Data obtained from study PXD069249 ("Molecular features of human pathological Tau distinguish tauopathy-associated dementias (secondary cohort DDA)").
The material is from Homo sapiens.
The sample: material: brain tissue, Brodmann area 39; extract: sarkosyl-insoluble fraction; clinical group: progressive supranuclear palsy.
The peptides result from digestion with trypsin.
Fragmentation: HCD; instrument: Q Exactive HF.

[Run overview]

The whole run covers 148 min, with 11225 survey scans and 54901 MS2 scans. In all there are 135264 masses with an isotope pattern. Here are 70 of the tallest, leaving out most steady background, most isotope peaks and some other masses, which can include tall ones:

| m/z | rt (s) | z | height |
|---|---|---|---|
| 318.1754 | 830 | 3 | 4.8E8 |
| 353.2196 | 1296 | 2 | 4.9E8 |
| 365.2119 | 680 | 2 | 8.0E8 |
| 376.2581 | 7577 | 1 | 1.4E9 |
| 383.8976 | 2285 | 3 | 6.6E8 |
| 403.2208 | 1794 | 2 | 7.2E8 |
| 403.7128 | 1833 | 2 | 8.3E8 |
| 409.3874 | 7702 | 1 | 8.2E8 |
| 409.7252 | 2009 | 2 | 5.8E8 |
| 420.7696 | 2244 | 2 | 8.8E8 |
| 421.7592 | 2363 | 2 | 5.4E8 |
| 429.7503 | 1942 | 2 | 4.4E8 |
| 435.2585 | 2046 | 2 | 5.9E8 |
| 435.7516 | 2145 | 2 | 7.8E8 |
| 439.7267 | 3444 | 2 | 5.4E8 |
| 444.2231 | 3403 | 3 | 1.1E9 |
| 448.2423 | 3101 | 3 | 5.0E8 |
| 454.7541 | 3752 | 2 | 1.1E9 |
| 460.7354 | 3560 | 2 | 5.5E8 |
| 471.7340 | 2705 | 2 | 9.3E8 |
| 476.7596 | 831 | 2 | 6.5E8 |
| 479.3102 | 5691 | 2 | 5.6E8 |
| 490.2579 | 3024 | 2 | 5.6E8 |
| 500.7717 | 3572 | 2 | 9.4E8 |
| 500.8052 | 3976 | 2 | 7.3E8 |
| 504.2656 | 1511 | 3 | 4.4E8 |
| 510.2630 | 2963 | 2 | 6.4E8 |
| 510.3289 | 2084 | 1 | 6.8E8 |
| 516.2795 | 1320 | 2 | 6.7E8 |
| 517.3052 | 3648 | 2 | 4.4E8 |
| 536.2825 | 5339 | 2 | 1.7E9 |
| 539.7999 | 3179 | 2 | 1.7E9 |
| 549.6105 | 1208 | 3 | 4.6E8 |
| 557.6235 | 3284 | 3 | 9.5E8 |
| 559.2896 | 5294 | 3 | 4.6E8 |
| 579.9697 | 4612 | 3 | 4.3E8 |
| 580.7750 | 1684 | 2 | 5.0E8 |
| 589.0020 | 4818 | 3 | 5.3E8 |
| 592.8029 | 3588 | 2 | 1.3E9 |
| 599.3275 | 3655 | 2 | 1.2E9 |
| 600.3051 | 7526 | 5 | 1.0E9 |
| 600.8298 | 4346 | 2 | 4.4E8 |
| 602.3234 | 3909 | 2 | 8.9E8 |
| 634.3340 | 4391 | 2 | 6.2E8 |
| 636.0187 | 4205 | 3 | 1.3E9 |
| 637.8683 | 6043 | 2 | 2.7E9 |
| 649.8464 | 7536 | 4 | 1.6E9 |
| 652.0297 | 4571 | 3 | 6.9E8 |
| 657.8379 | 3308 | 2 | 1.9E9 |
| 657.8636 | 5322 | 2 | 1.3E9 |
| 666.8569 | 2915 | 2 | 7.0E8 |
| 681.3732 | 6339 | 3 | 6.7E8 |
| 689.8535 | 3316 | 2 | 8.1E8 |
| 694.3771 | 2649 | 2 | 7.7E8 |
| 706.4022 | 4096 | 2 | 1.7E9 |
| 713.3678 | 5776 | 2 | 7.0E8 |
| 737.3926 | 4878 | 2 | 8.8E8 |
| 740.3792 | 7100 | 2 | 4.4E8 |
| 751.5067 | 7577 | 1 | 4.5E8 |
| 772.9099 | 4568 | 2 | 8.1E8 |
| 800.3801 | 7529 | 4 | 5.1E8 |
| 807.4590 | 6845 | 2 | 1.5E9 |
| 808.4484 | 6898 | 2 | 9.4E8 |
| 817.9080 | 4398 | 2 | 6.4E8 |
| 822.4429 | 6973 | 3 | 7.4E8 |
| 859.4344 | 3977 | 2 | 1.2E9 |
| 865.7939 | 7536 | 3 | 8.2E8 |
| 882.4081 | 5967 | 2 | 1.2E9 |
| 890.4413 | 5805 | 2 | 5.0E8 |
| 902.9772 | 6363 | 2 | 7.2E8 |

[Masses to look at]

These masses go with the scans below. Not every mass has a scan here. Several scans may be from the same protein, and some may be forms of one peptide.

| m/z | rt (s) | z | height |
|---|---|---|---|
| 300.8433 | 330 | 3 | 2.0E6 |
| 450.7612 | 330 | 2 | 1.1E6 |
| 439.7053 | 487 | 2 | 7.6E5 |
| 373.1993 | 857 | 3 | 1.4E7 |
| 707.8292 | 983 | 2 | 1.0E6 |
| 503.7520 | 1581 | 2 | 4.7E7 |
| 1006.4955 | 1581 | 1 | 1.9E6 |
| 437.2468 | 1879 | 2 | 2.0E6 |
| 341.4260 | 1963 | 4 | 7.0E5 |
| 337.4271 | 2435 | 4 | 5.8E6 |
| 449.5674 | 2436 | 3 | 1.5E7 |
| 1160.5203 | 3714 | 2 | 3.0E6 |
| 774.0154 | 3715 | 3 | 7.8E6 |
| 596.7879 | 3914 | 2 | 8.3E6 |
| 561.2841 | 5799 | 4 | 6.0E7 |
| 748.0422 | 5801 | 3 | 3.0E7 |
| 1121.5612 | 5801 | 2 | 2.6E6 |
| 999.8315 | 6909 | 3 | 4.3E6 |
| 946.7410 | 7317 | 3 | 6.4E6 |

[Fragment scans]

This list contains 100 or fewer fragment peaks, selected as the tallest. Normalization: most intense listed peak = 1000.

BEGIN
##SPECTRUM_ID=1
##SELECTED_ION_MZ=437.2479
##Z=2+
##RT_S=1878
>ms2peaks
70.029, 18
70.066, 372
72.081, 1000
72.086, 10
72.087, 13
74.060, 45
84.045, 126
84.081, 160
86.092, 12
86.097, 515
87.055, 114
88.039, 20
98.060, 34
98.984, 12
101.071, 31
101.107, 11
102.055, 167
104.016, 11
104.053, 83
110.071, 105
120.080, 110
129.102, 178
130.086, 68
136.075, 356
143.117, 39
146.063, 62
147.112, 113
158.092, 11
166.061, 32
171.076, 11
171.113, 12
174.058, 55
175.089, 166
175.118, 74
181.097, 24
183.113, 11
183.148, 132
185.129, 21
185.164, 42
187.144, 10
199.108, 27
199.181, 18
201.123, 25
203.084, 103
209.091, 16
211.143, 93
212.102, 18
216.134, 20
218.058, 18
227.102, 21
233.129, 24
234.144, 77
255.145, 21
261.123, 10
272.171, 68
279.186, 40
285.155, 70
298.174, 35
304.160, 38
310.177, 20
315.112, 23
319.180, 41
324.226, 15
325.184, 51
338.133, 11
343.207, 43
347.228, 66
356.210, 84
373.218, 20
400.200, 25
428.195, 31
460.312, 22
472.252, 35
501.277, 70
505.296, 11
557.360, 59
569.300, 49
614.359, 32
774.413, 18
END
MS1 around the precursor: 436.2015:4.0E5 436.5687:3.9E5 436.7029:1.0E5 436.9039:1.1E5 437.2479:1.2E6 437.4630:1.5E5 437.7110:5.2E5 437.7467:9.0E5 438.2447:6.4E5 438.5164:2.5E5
Ion assignments: immonium P (70.066); immonium V (72.081); immonium K-NH3 (84.081); immonium L/I (86.097); immonium N (87.055); immonium K (101.107); y1-H2O+ (129.102); y1-NH3+ (130.086); y1+ (147.112); a2+ (175.089); int. IS-H2O (183.113); int. PI-CO (183.148); int. IS (201.123); b2+ (203.084); int. PI (211.143); int. NP (212.102); y2-H2O+ (216.134); int. CN (218.058); y2+ (234.144); y5++ (279.186); int. CNP (315.112); int. PII (324.226); int. NPI (325.184); y3+ (347.228); int. CNPI (428.195); y4+ (460.312); y5+ (557.360); y7+ (774.413)
Sequence: VCNPIISK
Probability: 99%
Alternatives: n/a

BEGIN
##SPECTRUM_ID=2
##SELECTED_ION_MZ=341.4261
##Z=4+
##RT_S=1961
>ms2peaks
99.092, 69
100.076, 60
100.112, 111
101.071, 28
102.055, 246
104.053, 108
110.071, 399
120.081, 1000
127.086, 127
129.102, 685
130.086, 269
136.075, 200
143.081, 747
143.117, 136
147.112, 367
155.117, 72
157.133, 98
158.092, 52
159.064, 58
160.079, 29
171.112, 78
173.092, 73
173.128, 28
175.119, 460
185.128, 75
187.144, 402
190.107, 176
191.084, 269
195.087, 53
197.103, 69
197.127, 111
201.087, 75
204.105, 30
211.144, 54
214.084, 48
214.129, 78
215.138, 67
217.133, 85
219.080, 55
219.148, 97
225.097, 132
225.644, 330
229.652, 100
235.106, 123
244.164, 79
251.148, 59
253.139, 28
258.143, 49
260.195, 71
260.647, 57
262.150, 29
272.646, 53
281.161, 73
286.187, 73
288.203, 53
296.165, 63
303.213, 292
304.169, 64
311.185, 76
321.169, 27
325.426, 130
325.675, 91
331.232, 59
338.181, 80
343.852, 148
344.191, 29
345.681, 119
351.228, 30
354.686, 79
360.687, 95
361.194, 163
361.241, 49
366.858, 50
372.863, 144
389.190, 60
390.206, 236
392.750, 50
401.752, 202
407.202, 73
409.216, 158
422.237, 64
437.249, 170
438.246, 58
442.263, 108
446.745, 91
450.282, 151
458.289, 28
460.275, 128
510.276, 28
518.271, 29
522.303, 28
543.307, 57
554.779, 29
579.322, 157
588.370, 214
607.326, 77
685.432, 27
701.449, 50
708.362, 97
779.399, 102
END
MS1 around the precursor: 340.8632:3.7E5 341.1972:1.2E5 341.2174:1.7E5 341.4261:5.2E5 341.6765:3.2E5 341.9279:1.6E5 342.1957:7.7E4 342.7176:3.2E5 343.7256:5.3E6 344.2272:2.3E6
Ion assignments: immonium E (102.055); immonium M (104.053); immonium H (110.071); immonium F (120.081); y1-NH3+ (158.092); y1+ (175.119); y3-NH3++ (217.133); y3++ (225.644); y8++++ (258.143); y4-H2O++ (281.161); y2-NH3+ (286.187); y2+ (303.213); precursor-CH4SO++++ (325.426); precursor-CH4SO++++ iso1 (325.675); int. SHL (338.181); y8+++ (343.852); y5-H2O++ (345.681); y5++ (354.686); y9+++ (372.863); y6++ (390.206); b4-CH4SO+ (407.202); int. SHLA (409.216); int. VSHL (437.249); y7++ (446.745); y3+ (450.282); y4+ (579.322); y5+ (708.362); y6+ (779.399)
Sequence: M[Oxidation]VSHLAEEFKR
Probability: 98%
Alternatives: n/a

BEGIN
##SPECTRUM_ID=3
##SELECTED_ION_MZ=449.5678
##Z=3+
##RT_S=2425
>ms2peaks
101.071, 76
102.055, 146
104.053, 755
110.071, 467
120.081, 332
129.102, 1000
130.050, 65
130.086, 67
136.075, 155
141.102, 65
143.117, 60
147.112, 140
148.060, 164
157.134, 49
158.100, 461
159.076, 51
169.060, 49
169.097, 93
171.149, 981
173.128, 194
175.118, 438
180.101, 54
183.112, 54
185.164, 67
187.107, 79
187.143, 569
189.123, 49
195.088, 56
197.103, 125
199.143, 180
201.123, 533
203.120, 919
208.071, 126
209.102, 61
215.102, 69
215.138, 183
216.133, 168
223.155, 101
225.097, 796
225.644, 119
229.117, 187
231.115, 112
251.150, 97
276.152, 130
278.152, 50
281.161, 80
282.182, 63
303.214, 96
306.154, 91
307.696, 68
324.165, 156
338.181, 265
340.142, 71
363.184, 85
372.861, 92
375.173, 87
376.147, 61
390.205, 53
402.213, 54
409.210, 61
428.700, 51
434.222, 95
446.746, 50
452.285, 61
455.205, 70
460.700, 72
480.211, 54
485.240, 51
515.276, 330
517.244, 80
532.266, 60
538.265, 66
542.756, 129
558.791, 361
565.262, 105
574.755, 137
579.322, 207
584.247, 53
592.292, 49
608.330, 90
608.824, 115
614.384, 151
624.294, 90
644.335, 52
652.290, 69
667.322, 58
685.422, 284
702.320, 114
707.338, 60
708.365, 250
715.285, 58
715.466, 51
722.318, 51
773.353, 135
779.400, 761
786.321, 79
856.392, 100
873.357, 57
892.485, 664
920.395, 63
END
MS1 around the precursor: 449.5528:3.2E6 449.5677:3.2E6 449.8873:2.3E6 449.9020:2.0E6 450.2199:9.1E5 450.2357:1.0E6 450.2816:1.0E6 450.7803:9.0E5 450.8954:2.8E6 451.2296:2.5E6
Relative to scan 2, the neutral mass is about 15.99 Da lighter. The peaks in common include scan 2's y2+, y3++, y4+, y5+, y6+, y6++, y7++ and y9+++.
Ion assignments: immonium E (102.055); immonium M (104.053); immonium H (110.071); immonium F (120.081); y1+ (175.118); a2+ (203.120); y3++ (225.644); b2+ (231.115); y4-H2O++ (281.161); y2+ (303.214); int. VSH-H2O (306.154); int. VSH (324.165); int. SHL (338.181); y9+++ (372.861); y6++ (390.205); y7++ (446.746); b4+ (455.205); y8++ (515.276); y9++ (558.791); y4+ (579.322); y10++ (608.330); y5+ (708.365); y6+ (779.400); y7+ (892.485)
Sequence: MVSHLAEEFKR
Probability: 99%
Alternatives: n/a
Probably mixed in: VVDLM[Oxidation]AHMASKE (3+), giving y1+ (148.060); b2+ (199.143); y2+ (276.152); y3+ (363.184); y4+ (434.222); y5+ (565.262); y6+ (702.320); y7+ (773.353); y8+ (920.395)

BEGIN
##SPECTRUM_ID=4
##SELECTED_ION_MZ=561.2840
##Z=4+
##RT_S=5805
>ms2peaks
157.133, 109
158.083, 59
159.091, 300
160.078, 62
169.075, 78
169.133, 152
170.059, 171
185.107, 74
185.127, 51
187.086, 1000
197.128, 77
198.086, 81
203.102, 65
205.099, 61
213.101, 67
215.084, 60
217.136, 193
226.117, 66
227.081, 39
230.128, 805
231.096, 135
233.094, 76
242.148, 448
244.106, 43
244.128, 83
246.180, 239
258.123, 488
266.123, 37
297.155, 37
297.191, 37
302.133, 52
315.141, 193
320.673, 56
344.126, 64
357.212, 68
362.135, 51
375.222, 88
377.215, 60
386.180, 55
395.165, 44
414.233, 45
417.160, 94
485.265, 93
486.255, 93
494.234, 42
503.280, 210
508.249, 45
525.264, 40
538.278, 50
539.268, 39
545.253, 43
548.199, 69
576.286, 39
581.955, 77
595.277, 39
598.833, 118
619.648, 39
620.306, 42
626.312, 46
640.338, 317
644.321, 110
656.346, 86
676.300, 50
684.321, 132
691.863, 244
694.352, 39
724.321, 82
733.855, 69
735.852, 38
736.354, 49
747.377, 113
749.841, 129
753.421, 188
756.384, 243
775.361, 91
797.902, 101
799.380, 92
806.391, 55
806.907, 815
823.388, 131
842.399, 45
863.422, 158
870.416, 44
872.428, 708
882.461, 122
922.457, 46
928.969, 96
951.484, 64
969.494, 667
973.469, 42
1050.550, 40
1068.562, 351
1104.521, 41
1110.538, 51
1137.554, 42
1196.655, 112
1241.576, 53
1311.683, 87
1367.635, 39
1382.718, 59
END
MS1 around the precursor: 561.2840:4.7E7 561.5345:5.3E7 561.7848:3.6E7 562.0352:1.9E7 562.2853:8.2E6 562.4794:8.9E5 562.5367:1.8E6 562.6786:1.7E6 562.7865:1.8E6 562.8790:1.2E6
Ion assignments: int. AI-CO (157.133); immonium W (159.091); int. AI (185.127); int. TE-CO (203.102); int. MT-CO (205.099); int. MT-H2O (215.084); a2+ (230.128); int. TE (231.096); int. MT (233.094); int. GAI (242.148); int. WG (244.106); int. DK (244.128); y2+ (246.180); b2+ (258.123); int. HQ (266.123); int. TEA (302.133); b3+ (315.141); y5++ (320.673); int. MTE-H2O (344.126); y3-H2O+ (357.212); int. MTE (362.135); y3+ (375.222); y6++ (377.215); b4+ (386.180); int. HQE (395.165); int. ADKV (414.233); int. TEAD (417.160); y4-H2O+ (485.265); y4-NH3+ (486.255); int. HQEV (494.234); y4+ (503.280); int. ELHQ (508.249); y14+++ (538.278); y15+++ (581.955); y10++ (598.833); y16+++ (619.648); y5+ (640.338); y11++ (656.346); y12++ (691.863); y13-H2O++ (747.377); y6+ (753.421); y13++ (756.384); y14-H2O++ (797.902); y14++ (806.907); y15-H2O++ (863.422); b16++ (870.416); y15++ (872.428); y7+ (882.461); y16++ (928.969); y8-H2O+ (951.484); y8+ (969.494); y9-H2O+ (1050.550); y9+ (1068.562); y10+ (1196.655); y11+ (1311.683); y12+ (1382.718)
Sequence: AWGAIMTEADKVSELHQEVK
Probability: 99%
Alternatives: n/a

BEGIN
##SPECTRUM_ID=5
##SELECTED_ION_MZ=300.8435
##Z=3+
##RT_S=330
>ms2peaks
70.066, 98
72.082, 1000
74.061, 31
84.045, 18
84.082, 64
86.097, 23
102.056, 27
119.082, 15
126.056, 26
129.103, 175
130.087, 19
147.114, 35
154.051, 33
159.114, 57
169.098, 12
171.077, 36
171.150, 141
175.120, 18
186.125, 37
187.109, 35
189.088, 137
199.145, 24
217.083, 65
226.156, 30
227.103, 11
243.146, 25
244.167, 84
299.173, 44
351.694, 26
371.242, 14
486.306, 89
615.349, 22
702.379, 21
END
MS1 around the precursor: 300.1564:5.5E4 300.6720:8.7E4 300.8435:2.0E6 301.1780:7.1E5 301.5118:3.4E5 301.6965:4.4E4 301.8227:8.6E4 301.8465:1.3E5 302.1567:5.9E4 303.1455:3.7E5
Ion assignments: immonium P (70.066); immonium V (72.082); y1++ (74.061); immonium E-H2O (84.045); immonium K-NH3 (84.082); immonium E (102.056); y1-H2O+ (129.103); y1-NH3+ (130.087); y1+ (147.114); int. VS-CO (159.114); int. VS-H2O (169.098); a2+ (171.150); int. GK (186.125); int. VS (187.109); int. SE-CO (189.088); b2+ (199.145); int. SE (217.083); y2-H2O+ (226.156); int. GGK (243.146); y2+ (244.167); y6-H2O++ (299.173); y7++ (351.694); y5+ (486.306); y6+ (615.349); y7+ (702.379)
Sequence: VVSEGGKPK
Probability: 99%
Alternatives: n/a

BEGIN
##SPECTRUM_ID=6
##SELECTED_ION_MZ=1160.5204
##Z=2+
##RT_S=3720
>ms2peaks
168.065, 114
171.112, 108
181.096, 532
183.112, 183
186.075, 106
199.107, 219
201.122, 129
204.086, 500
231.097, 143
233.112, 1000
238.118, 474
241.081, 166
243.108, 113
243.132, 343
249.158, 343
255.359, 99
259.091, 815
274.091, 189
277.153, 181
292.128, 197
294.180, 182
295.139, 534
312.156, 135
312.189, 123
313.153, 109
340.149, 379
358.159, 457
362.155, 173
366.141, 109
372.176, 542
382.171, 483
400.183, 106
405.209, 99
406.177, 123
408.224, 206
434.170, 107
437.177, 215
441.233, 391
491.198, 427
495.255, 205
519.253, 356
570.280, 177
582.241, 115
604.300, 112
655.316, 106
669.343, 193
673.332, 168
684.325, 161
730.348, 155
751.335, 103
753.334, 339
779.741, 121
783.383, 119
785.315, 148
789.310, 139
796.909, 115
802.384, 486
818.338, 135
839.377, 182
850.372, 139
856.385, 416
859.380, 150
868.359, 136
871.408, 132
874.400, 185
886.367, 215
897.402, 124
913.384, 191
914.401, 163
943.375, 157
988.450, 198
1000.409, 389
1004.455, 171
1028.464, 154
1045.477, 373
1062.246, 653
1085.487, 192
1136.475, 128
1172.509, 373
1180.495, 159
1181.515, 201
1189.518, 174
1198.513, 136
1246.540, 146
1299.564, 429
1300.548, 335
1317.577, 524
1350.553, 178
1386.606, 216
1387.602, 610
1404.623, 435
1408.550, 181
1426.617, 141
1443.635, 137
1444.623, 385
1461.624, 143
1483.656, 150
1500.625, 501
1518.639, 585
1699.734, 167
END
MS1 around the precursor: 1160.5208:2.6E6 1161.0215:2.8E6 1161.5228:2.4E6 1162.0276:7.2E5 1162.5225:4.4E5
Ion assignments: y2+ (233.112); int. QGG (243.108); a2+ (249.158); b2+ (277.153); int. PTI-H2O (294.180); int. PTI (312.189); int. EEV-H2O (340.149); int. EEV (358.159); y3+ (362.155); int. IEE (372.176); b3+ (405.209); int. PTIE (441.233); y4+ (491.198); b5+ (519.253); b7-H2O+ (655.316); int. PTIEEV (669.343); b7+ (673.332); b8+ (730.348); y7+ (802.384); b10-H2O+ (856.385); b10+ (874.400); b11-NH3+ (914.401); b12+ (988.450); b13+ (1045.477); b15-NH3+ (1172.509); b15+ (1189.518); b16+ (1246.540); b17-H2O+ (1299.564); b17-NH3+ (1300.548); b17+ (1317.577); b18-H2O+ (1386.606); b18-NH3+ (1387.602); b18+ (1404.623); b19-H2O+ (1443.635); b19-NH3+ (1444.623); b19+ (1461.624); b20-H2O+ (1500.625); b20+ (1518.639); b22-NH3+ (1699.734)
Sequence: LYQGGPGGGSGGGGSGASGGPTIEEVD
Probability: 99%
Alternatives: n/a

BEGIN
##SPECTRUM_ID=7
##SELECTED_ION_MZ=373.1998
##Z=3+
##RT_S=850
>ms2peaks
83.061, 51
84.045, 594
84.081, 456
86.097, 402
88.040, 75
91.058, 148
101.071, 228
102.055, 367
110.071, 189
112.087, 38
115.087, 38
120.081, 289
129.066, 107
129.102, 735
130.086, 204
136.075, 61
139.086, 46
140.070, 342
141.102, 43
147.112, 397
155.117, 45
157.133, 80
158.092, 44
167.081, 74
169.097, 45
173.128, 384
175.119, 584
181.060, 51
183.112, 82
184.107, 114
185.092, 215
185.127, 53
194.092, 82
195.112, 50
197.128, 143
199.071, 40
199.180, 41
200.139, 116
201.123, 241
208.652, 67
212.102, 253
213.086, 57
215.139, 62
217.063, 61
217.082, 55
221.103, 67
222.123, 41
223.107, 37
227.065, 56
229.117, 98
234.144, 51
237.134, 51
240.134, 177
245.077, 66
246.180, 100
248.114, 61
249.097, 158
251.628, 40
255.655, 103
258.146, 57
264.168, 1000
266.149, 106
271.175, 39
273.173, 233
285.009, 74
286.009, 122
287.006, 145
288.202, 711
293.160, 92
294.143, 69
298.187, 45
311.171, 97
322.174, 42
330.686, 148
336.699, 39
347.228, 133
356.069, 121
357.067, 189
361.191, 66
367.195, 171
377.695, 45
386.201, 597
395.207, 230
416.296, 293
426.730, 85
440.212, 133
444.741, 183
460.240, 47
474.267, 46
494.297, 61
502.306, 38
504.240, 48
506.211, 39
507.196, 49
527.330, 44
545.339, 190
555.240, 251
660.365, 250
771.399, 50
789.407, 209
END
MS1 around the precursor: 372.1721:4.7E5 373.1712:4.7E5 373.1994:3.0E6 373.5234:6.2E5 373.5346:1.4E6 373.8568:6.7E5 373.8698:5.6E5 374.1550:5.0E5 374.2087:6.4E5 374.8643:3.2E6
Ion assignments: immonium E-H2O (84.045); immonium K-NH3 (84.081); immonium L/I (86.097); immonium D (88.040); a1+ (101.071); immonium E (102.055); immonium R-NH3 (112.087); y1-NH3+ (158.092); int. TV-CO (173.128); y1+ (175.119); int. TV-H2O (183.112); y3-NH3++ (200.139); int. TV (201.123); y3++ (208.652); b2-H2O+ (212.102); b2-NH3+ (213.086); int. ED-CO (217.082); int. ED-H2O (227.065); int. VE (229.117); int. EK-H2O (240.134); int. ED (245.077); int. EK (258.146); y4-H2O++ (264.168); y2-NH3+ (271.175); y4++ (273.173); y2+ (288.202); b3-H2O+ (311.171); y5-NH3++ (322.174); y5++ (330.686); precursor-H2O+++ (367.195); y6-H2O++ (386.201); y6++ (395.207); y3+ (416.296); b4-H2O+ (440.212); y7++ (444.741); y4-H2O+ (527.330); y4+ (545.339); b5-H2O+ (555.240); y5+ (660.365); y6-H2O+ (771.399); y6+ (789.407)
Sequence: QTVEDEKLR
Probability: 99%
Alternatives: n/a

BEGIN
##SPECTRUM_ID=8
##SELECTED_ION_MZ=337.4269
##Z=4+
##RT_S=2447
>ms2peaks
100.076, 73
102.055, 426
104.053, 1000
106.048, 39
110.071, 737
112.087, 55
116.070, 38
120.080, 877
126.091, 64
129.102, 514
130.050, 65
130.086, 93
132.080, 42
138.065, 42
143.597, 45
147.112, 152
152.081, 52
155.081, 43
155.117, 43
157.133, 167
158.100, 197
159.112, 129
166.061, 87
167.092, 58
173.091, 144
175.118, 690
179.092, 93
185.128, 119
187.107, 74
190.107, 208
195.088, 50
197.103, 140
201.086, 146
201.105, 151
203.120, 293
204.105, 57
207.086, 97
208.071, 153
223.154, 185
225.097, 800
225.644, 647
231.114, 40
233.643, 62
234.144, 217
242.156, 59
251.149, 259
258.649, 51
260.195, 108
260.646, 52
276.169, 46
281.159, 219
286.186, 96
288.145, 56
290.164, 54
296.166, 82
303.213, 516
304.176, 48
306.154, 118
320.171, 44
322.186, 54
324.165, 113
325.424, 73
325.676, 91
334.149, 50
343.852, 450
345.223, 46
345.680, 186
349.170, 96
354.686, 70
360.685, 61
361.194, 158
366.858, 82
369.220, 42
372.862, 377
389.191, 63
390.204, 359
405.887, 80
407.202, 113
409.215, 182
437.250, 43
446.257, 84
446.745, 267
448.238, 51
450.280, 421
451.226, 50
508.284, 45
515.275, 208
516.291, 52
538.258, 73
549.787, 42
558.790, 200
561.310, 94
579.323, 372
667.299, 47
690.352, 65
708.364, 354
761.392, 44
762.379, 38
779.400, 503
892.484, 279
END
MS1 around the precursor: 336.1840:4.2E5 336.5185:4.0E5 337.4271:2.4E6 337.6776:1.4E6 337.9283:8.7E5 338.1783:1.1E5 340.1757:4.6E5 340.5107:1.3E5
The same neutral mass as scan 3, in a different charge state and at about the same time. Shared peaks include that scan's y5+, y6+, y6++, y7+, y7++, y8++, y9++ and y9+++.
Ion assignments: immonium E (102.055); immonium M (104.053); immonium H (110.071); immonium R-NH3 (112.087); immonium F (120.080); y2-NH3++ (143.597); int. LA-CO (157.133); int. VS-CO (159.112); int. AE-CO (173.091); y1+ (175.118); int. LA (185.128); int. VS (187.107); int. SH-CO (197.103); int. AE (201.086); a2+ (203.120); int. SH-H2O (207.086); int. HL-CO (223.154); int. SH (225.097); y3++ (225.644); b2+ (231.114); int. HL (251.149); int. FK (276.169); y4-H2O++ (281.159); y2-NH3+ (286.186); y4++ (290.164); y2+ (303.213); int. VSH-H2O (306.154); int. HLA (322.186); int. VSH (324.165); y8+++ (343.852); y5-H2O++ (345.680); y5++ (354.686); y9+++ (372.862); y6++ (390.204); y10+++ (405.887); int. SHLA (409.215); int. VSHL (437.250); y7++ (446.745); y3+ (450.280); int. HLAE (451.226); y8++ (515.275); y9-H2O++ (549.787); y9++ (558.790); y4-H2O+ (561.310); y4+ (579.323); y5-H2O+ (690.352); y5+ (708.364); y6-H2O+ (761.392); y6-NH3+ (762.379); y6+ (779.400); y7+ (892.484)
Sequence: MVSHLAEEFKR
Probability: 99%
Alternatives: n/a

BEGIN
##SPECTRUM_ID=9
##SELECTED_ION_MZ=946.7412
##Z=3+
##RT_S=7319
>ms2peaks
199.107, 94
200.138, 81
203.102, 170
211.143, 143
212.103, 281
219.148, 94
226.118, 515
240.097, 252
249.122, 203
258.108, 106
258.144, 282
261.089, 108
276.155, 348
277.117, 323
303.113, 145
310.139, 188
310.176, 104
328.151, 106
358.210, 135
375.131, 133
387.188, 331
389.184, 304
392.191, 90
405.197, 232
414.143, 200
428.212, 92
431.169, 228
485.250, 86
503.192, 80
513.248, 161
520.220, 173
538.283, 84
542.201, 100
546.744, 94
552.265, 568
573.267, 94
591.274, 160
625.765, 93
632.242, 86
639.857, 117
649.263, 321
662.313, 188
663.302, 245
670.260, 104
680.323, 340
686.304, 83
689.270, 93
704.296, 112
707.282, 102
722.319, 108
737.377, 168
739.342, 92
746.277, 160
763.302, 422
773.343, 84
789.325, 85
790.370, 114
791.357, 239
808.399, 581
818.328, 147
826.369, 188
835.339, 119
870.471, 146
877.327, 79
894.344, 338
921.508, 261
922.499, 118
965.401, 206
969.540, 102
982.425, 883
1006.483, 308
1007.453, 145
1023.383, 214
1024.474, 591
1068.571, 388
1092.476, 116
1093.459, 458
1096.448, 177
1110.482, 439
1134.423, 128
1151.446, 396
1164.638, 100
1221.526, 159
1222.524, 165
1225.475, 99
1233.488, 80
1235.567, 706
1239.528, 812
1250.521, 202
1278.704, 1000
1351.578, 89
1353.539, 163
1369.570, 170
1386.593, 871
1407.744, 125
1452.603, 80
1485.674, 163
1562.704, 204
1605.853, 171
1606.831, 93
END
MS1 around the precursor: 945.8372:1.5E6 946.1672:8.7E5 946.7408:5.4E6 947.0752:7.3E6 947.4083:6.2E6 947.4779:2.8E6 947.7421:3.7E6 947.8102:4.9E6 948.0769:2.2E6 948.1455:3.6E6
Ion assignments: int. TP (199.107); b2+ (203.102); int. PQ (226.118); int. EQ-H2O (240.097); int. FE-CO (249.122); int. EQ (258.108); y2-H2O+ (258.144); int. ME (261.089); y2+ (276.155); int. FE (277.117); int. QC[Propionamide] (303.113); int. MEN (375.131); y3-H2O+ (387.188); int. PQY (389.184); y3+ (405.197); b4+ (428.212); int. QC[Propionamide]Q (431.169); int. NMEQ (503.192); int. PQYM (520.220); y8-H2O++ (546.744); y4+ (552.265); b5-H2O+ (573.267); b5+ (591.274); int. PQYME (649.263); y5-H2O+ (662.313); y5-NH3+ (663.302); y5+ (680.323); b6+ (722.319); int. PQYMEN (763.302); y6-H2O+ (790.370); y6-NH3+ (791.357); b8+ (965.401); y7+ (982.425); y8-H2O+ (1092.476); y8-NH3+ (1093.459); b9+ (1096.448); y8+ (1110.482); y9-H2O+ (1221.526); y9-H2O+ iso1 (1222.524); b10+ (1225.475); y9+ (1239.528); b11+ (1353.539); y10-NH3+ (1369.570); y10+ (1386.593); b12+ (1452.603); y11+ (1485.674)
Sequence: TTPQYMENMEQVFEQC[Propionamide]QQFEEK
Probability: 75%
Alternatives: n/a

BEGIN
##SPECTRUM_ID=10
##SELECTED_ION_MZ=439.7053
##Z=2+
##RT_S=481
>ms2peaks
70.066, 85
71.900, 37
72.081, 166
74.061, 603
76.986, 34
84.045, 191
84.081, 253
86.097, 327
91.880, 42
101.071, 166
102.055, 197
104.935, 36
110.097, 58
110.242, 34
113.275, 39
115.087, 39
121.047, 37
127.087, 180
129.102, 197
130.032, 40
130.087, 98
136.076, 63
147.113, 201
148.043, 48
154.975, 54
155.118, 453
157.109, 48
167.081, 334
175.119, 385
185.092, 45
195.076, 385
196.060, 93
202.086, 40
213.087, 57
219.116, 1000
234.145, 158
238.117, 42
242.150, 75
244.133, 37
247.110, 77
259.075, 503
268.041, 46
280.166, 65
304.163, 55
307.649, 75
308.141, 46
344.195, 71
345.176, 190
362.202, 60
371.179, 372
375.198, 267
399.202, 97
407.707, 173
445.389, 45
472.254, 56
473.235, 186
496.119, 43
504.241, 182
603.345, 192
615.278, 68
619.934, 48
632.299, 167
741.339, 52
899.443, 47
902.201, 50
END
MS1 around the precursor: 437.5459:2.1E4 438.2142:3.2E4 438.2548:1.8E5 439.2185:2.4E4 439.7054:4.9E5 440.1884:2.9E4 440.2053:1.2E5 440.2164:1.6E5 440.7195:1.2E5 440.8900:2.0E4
Ion assignments: immonium V (72.081); immonium E-H2O (84.045); immonium Q (101.071); immonium E (102.055); y1-H2O+ (157.109); y1+ (175.119); a2+ (219.116); b2+ (247.110); y2+ (304.163); y5-H2O++ (307.649); y5-NH3++ (308.141); y3+ (375.198); precursor-CH4SO++ (407.707); y4+ (504.241); y5-NH3+ (615.278); y5+ (632.299)
Sequence: M[Oxidation]VQEAER
Probability: 99%
Alternatives: n/a

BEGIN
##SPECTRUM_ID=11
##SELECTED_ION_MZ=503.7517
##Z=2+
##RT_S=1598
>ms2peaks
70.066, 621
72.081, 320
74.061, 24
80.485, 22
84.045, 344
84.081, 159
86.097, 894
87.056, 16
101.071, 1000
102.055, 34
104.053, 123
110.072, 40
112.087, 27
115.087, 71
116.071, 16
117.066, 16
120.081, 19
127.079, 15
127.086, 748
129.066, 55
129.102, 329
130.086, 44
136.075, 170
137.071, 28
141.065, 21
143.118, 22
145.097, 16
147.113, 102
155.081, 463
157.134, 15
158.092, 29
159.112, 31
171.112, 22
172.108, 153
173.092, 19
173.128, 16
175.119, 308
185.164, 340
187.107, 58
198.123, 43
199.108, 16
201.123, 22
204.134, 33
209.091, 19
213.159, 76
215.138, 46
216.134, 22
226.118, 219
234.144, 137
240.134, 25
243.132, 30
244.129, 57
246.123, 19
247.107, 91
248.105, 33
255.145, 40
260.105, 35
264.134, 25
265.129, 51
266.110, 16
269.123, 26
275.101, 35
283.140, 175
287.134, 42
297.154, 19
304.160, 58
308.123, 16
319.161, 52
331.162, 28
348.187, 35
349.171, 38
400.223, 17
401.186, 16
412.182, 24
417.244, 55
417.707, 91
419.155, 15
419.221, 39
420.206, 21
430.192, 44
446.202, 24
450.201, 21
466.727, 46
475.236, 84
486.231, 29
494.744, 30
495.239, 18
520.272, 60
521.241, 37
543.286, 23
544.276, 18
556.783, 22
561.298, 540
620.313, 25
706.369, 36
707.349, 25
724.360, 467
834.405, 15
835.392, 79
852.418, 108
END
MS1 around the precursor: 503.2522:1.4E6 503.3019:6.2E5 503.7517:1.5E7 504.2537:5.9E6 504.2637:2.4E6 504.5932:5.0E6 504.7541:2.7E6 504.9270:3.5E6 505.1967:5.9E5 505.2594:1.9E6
Ion assignments: immonium P (70.066); immonium E-H2O (84.045); immonium L/I (86.097); immonium Q (101.071); immonium E (102.055); immonium R-NH3 (112.087); a2+ (127.086); immonium Y (136.075); b2-H2O+ (137.071); b2+ (155.081); y1-NH3+ (158.092); int. SL-CO (173.128); y1+ (175.119); int. PQ-CO (198.123); int. SL (201.123); int. LE-CO (215.138); int. PQ (226.118); int. LE (243.132); y4-NH3++ (244.129); a3+ (255.145); b3-H2O+ (265.129); b3-NH3+ (266.110); b3+ (283.140); y2-NH3+ (287.134); y2+ (304.160); int. YGS (308.123); y3+ (417.244); y7-H2O++ (417.707); b4+ (446.202); y8-NH3++ (466.727); y8++ (475.236); precursor-H2O++ (494.744); precursor-NH3++ (495.239); y5-H2O+ (543.286); y5-NH3+ (544.276); y5+ (561.298); y6+ (724.360); y7-H2O+ (834.405); y7-NH3+ (835.392); y7+ (852.418)
Sequence: GPQYGSLER
Probability: 99%
Alternatives: n/a

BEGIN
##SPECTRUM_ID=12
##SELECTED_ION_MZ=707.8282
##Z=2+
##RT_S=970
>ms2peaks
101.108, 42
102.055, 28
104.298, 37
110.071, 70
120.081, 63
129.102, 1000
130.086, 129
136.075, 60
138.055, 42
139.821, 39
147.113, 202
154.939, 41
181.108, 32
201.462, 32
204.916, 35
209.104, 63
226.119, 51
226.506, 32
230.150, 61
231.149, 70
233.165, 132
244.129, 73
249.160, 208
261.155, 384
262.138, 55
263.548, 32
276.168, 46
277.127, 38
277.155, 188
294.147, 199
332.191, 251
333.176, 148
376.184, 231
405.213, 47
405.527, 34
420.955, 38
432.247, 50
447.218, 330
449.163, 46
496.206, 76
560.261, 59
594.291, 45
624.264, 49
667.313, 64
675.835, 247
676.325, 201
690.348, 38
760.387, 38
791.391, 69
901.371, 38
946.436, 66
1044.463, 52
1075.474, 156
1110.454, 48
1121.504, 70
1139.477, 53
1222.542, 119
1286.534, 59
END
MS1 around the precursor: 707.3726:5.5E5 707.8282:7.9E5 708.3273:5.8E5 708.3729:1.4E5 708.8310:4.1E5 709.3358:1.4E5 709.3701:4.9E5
Ion assignments: a1+ (101.108); immonium E (102.055); immonium F (120.081); y1-H2O+ (129.102); y1-NH3+ (130.086); y1+ (147.113); y2-CH4SO+ (230.150); b2+ (276.168); y2+ (294.147); b3+ (405.213); y4+ (496.206); y5+ (624.264); b7+ (791.391); b10+ (1121.504); y10+ (1139.477)
Sequence: KFEDATVQSDM[Oxidation]K
Probability: 99%
Alternatives: n/a

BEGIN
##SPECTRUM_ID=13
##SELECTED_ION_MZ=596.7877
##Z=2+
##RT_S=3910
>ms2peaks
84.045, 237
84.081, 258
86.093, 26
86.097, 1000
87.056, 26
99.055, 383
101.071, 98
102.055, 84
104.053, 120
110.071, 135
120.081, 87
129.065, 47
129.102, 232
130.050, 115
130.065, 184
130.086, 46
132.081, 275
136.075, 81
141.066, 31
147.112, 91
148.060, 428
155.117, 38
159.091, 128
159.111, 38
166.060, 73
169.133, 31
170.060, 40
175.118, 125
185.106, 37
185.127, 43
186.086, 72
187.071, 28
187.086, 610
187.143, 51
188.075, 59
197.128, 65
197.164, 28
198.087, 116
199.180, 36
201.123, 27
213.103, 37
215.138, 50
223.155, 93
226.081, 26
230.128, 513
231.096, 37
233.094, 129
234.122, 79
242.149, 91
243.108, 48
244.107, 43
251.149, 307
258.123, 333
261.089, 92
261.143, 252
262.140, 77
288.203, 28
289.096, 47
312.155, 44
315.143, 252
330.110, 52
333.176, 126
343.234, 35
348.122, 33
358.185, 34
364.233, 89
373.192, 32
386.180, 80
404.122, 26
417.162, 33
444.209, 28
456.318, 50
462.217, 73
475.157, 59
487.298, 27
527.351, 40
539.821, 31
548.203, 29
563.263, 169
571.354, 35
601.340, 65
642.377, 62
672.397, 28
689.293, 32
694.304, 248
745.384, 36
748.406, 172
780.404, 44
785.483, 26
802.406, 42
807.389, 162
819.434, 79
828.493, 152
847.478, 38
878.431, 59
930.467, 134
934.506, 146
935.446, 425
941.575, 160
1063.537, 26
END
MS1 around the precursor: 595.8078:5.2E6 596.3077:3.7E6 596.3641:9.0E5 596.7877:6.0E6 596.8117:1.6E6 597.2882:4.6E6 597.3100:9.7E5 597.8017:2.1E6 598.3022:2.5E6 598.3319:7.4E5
Relative to scan 4, the neutral mass is about 1049.55 Da lighter. The peaks in common include scan 4's b2+, b3+ and b4+. Moved by the same mass: that scan's y10+ to 147.112 (y1+ here), y11+ to 262.140 (y2+ here), y12+ to 333.176 (y3+ here).
Ion assignments: immonium E-H2O (84.045); immonium K-NH3 (84.081); immonium L/I (86.097); immonium E (102.055); immonium M (104.053); y1-H2O+ (129.102); y1-NH3+ (130.086); y1+ (147.112); immonium W (159.091); a2+ (230.128); int. GAI (242.149); b2+ (258.123); y2+ (262.140); b3+ (315.143); y3+ (333.176); a4+ (358.185); int. GAIM (373.192); b4+ (386.180); int. TEAD (417.162); y4-H2O+ (444.209); y4+ (462.217); y5+ (563.263); y6+ (694.304); y7+ (807.389); y8+ (878.431); y9+ (935.446)
Sequence: AWGAIMTEADK
Probability: 99%
Alternatives: n/a
Probably mixed in: KITIADCGQLE (2+), giving y1+ (148.060); y2+ (261.143); b3+ (343.234); b4+ (456.318); b5+ (527.351); b6+ (642.377); b7+ (745.384); b8+ (802.406); b9+ (930.467)

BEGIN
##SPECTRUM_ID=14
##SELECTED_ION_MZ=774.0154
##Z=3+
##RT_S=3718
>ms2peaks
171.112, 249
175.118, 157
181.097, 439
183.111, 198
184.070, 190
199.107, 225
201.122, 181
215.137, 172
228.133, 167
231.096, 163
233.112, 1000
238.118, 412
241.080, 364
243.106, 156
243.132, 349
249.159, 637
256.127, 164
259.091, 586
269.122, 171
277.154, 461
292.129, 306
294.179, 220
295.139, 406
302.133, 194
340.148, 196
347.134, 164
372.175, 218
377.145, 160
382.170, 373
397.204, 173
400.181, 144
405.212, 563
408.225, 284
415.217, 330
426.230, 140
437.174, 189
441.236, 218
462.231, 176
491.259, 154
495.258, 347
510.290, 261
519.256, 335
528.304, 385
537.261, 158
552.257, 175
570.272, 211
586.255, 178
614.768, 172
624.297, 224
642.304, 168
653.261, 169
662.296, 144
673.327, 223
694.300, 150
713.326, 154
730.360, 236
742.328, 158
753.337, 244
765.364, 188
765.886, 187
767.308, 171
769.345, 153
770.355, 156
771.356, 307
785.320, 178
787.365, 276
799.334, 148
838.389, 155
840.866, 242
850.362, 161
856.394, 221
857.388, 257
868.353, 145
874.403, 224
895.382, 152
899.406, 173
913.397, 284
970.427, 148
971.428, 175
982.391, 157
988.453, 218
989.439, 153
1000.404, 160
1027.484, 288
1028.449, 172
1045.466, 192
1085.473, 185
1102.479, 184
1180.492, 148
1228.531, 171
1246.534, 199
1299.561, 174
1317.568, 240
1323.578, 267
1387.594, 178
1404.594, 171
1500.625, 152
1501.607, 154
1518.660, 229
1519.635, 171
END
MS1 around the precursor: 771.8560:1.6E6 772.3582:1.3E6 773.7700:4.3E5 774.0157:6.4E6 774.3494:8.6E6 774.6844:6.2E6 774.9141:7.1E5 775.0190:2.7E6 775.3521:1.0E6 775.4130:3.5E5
The same neutral mass as scan 6, in a different charge state and at about the same time. The peaks in common include that scan's b10+, b12+, b13+, b16+, b17+, b18+, b20+ and y2+.
Ion assignments: y2+ (233.112); int. GPT-H2O (238.118); int. QGG (243.106); a2+ (249.159); int. GPT (256.127); int. GGPG (269.122); b2+ (277.154); int. IEE (372.175); b3+ (405.212); b4+ (462.231); a5+ (491.259); b5+ (519.256); int. PTIEE (570.272); b7+ (673.327); b8-NH3+ (713.326); b8+ (730.360); b9-NH3+ (770.355); b9+ (787.365); b10-H2O+ (856.394); b10-NH3+ (857.388); b10+ (874.403); b12-H2O+ (970.427); b12-NH3+ (971.428); b12+ (988.453); b13-NH3+ (1028.449); b13+ (1045.466); b14-NH3+ (1085.473); b14+ (1102.479); b16-H2O+ (1228.531); b16+ (1246.534); b17-H2O+ (1299.561); b17+ (1317.568); b18-NH3+ (1387.594); b18+ (1404.594); b20-H2O+ (1500.625); b20-NH3+ (1501.607); b20+ (1518.660)
Sequence: LYQGGPGGGSGGGGSGASGGPTIEEVD
Probability: 99%
Alternatives: n/a

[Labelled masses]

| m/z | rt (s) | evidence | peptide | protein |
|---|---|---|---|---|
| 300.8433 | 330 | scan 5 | VVSEGGKPK | HSPA2 (or a close relative) |
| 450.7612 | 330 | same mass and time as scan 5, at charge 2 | VVSEGGKPK | HSPA2 (or a close relative) |
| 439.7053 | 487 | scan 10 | M[Oxidation]VQEAER | HSPA2 |
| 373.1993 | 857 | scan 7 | QTVEDEKLR | HSPA2 |
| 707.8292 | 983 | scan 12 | KFEDATVQSDM[Oxidation]K | HSPA2 |
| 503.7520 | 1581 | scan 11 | GPQYGSLER | PACSIN1 |
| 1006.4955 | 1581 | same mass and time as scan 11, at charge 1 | GPQYGSLER | PACSIN1 |
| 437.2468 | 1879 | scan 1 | VCNPIISK | HSPA2 |
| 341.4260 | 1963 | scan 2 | M[Oxidation]VSHLAEEFKR | HSPA2 |
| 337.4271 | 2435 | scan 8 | MVSHLAEEFKR | HSPA2 |
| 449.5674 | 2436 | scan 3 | MVSHLAEEFKR | HSPA2 |
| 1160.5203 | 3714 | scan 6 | LYQGGPGGGSGGGGSGASGGPTIEEVD | HSPA2 |
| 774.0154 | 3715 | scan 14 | LYQGGPGGGSGGGGSGASGGPTIEEVD | HSPA2 |
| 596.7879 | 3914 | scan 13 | AWGAIMTEADK | PACSIN1 |
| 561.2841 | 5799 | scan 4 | AWGAIMTEADKVSELHQEVK | PACSIN1 |
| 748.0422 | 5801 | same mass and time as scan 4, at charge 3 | AWGAIMTEADKVSELHQEVK | PACSIN1 |
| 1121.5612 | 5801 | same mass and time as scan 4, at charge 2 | AWGAIMTEADKVSELHQEVK | PACSIN1 |
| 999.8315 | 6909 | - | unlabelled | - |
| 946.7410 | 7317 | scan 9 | TTPQYMENMEQVFEQC[Propionamide]QQFEEK (uncertain) | PACSIN1, if the peptide is right |

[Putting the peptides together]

- Scans 1, 2, 3, 5, 6, 7, 8, 10, 12 and 14: 7 peptides of Heat shock-related 70 kDa protein 2 (HSPA2, P54652). These scans cover residues 78-89, 95-103, 240-250, 521-527, 554-562 and 605-639 of its 639 residues. 1 of the peptides could also come from a close relative.
- Scans 4, 11 and 13: 3 peptides of Protein kinase C and casein kinase substrate in neurons protein 1 (PACSIN1, Q9BY11). These scans cover residues 74-102 of its 444 residues. Scan 9 may belong here too.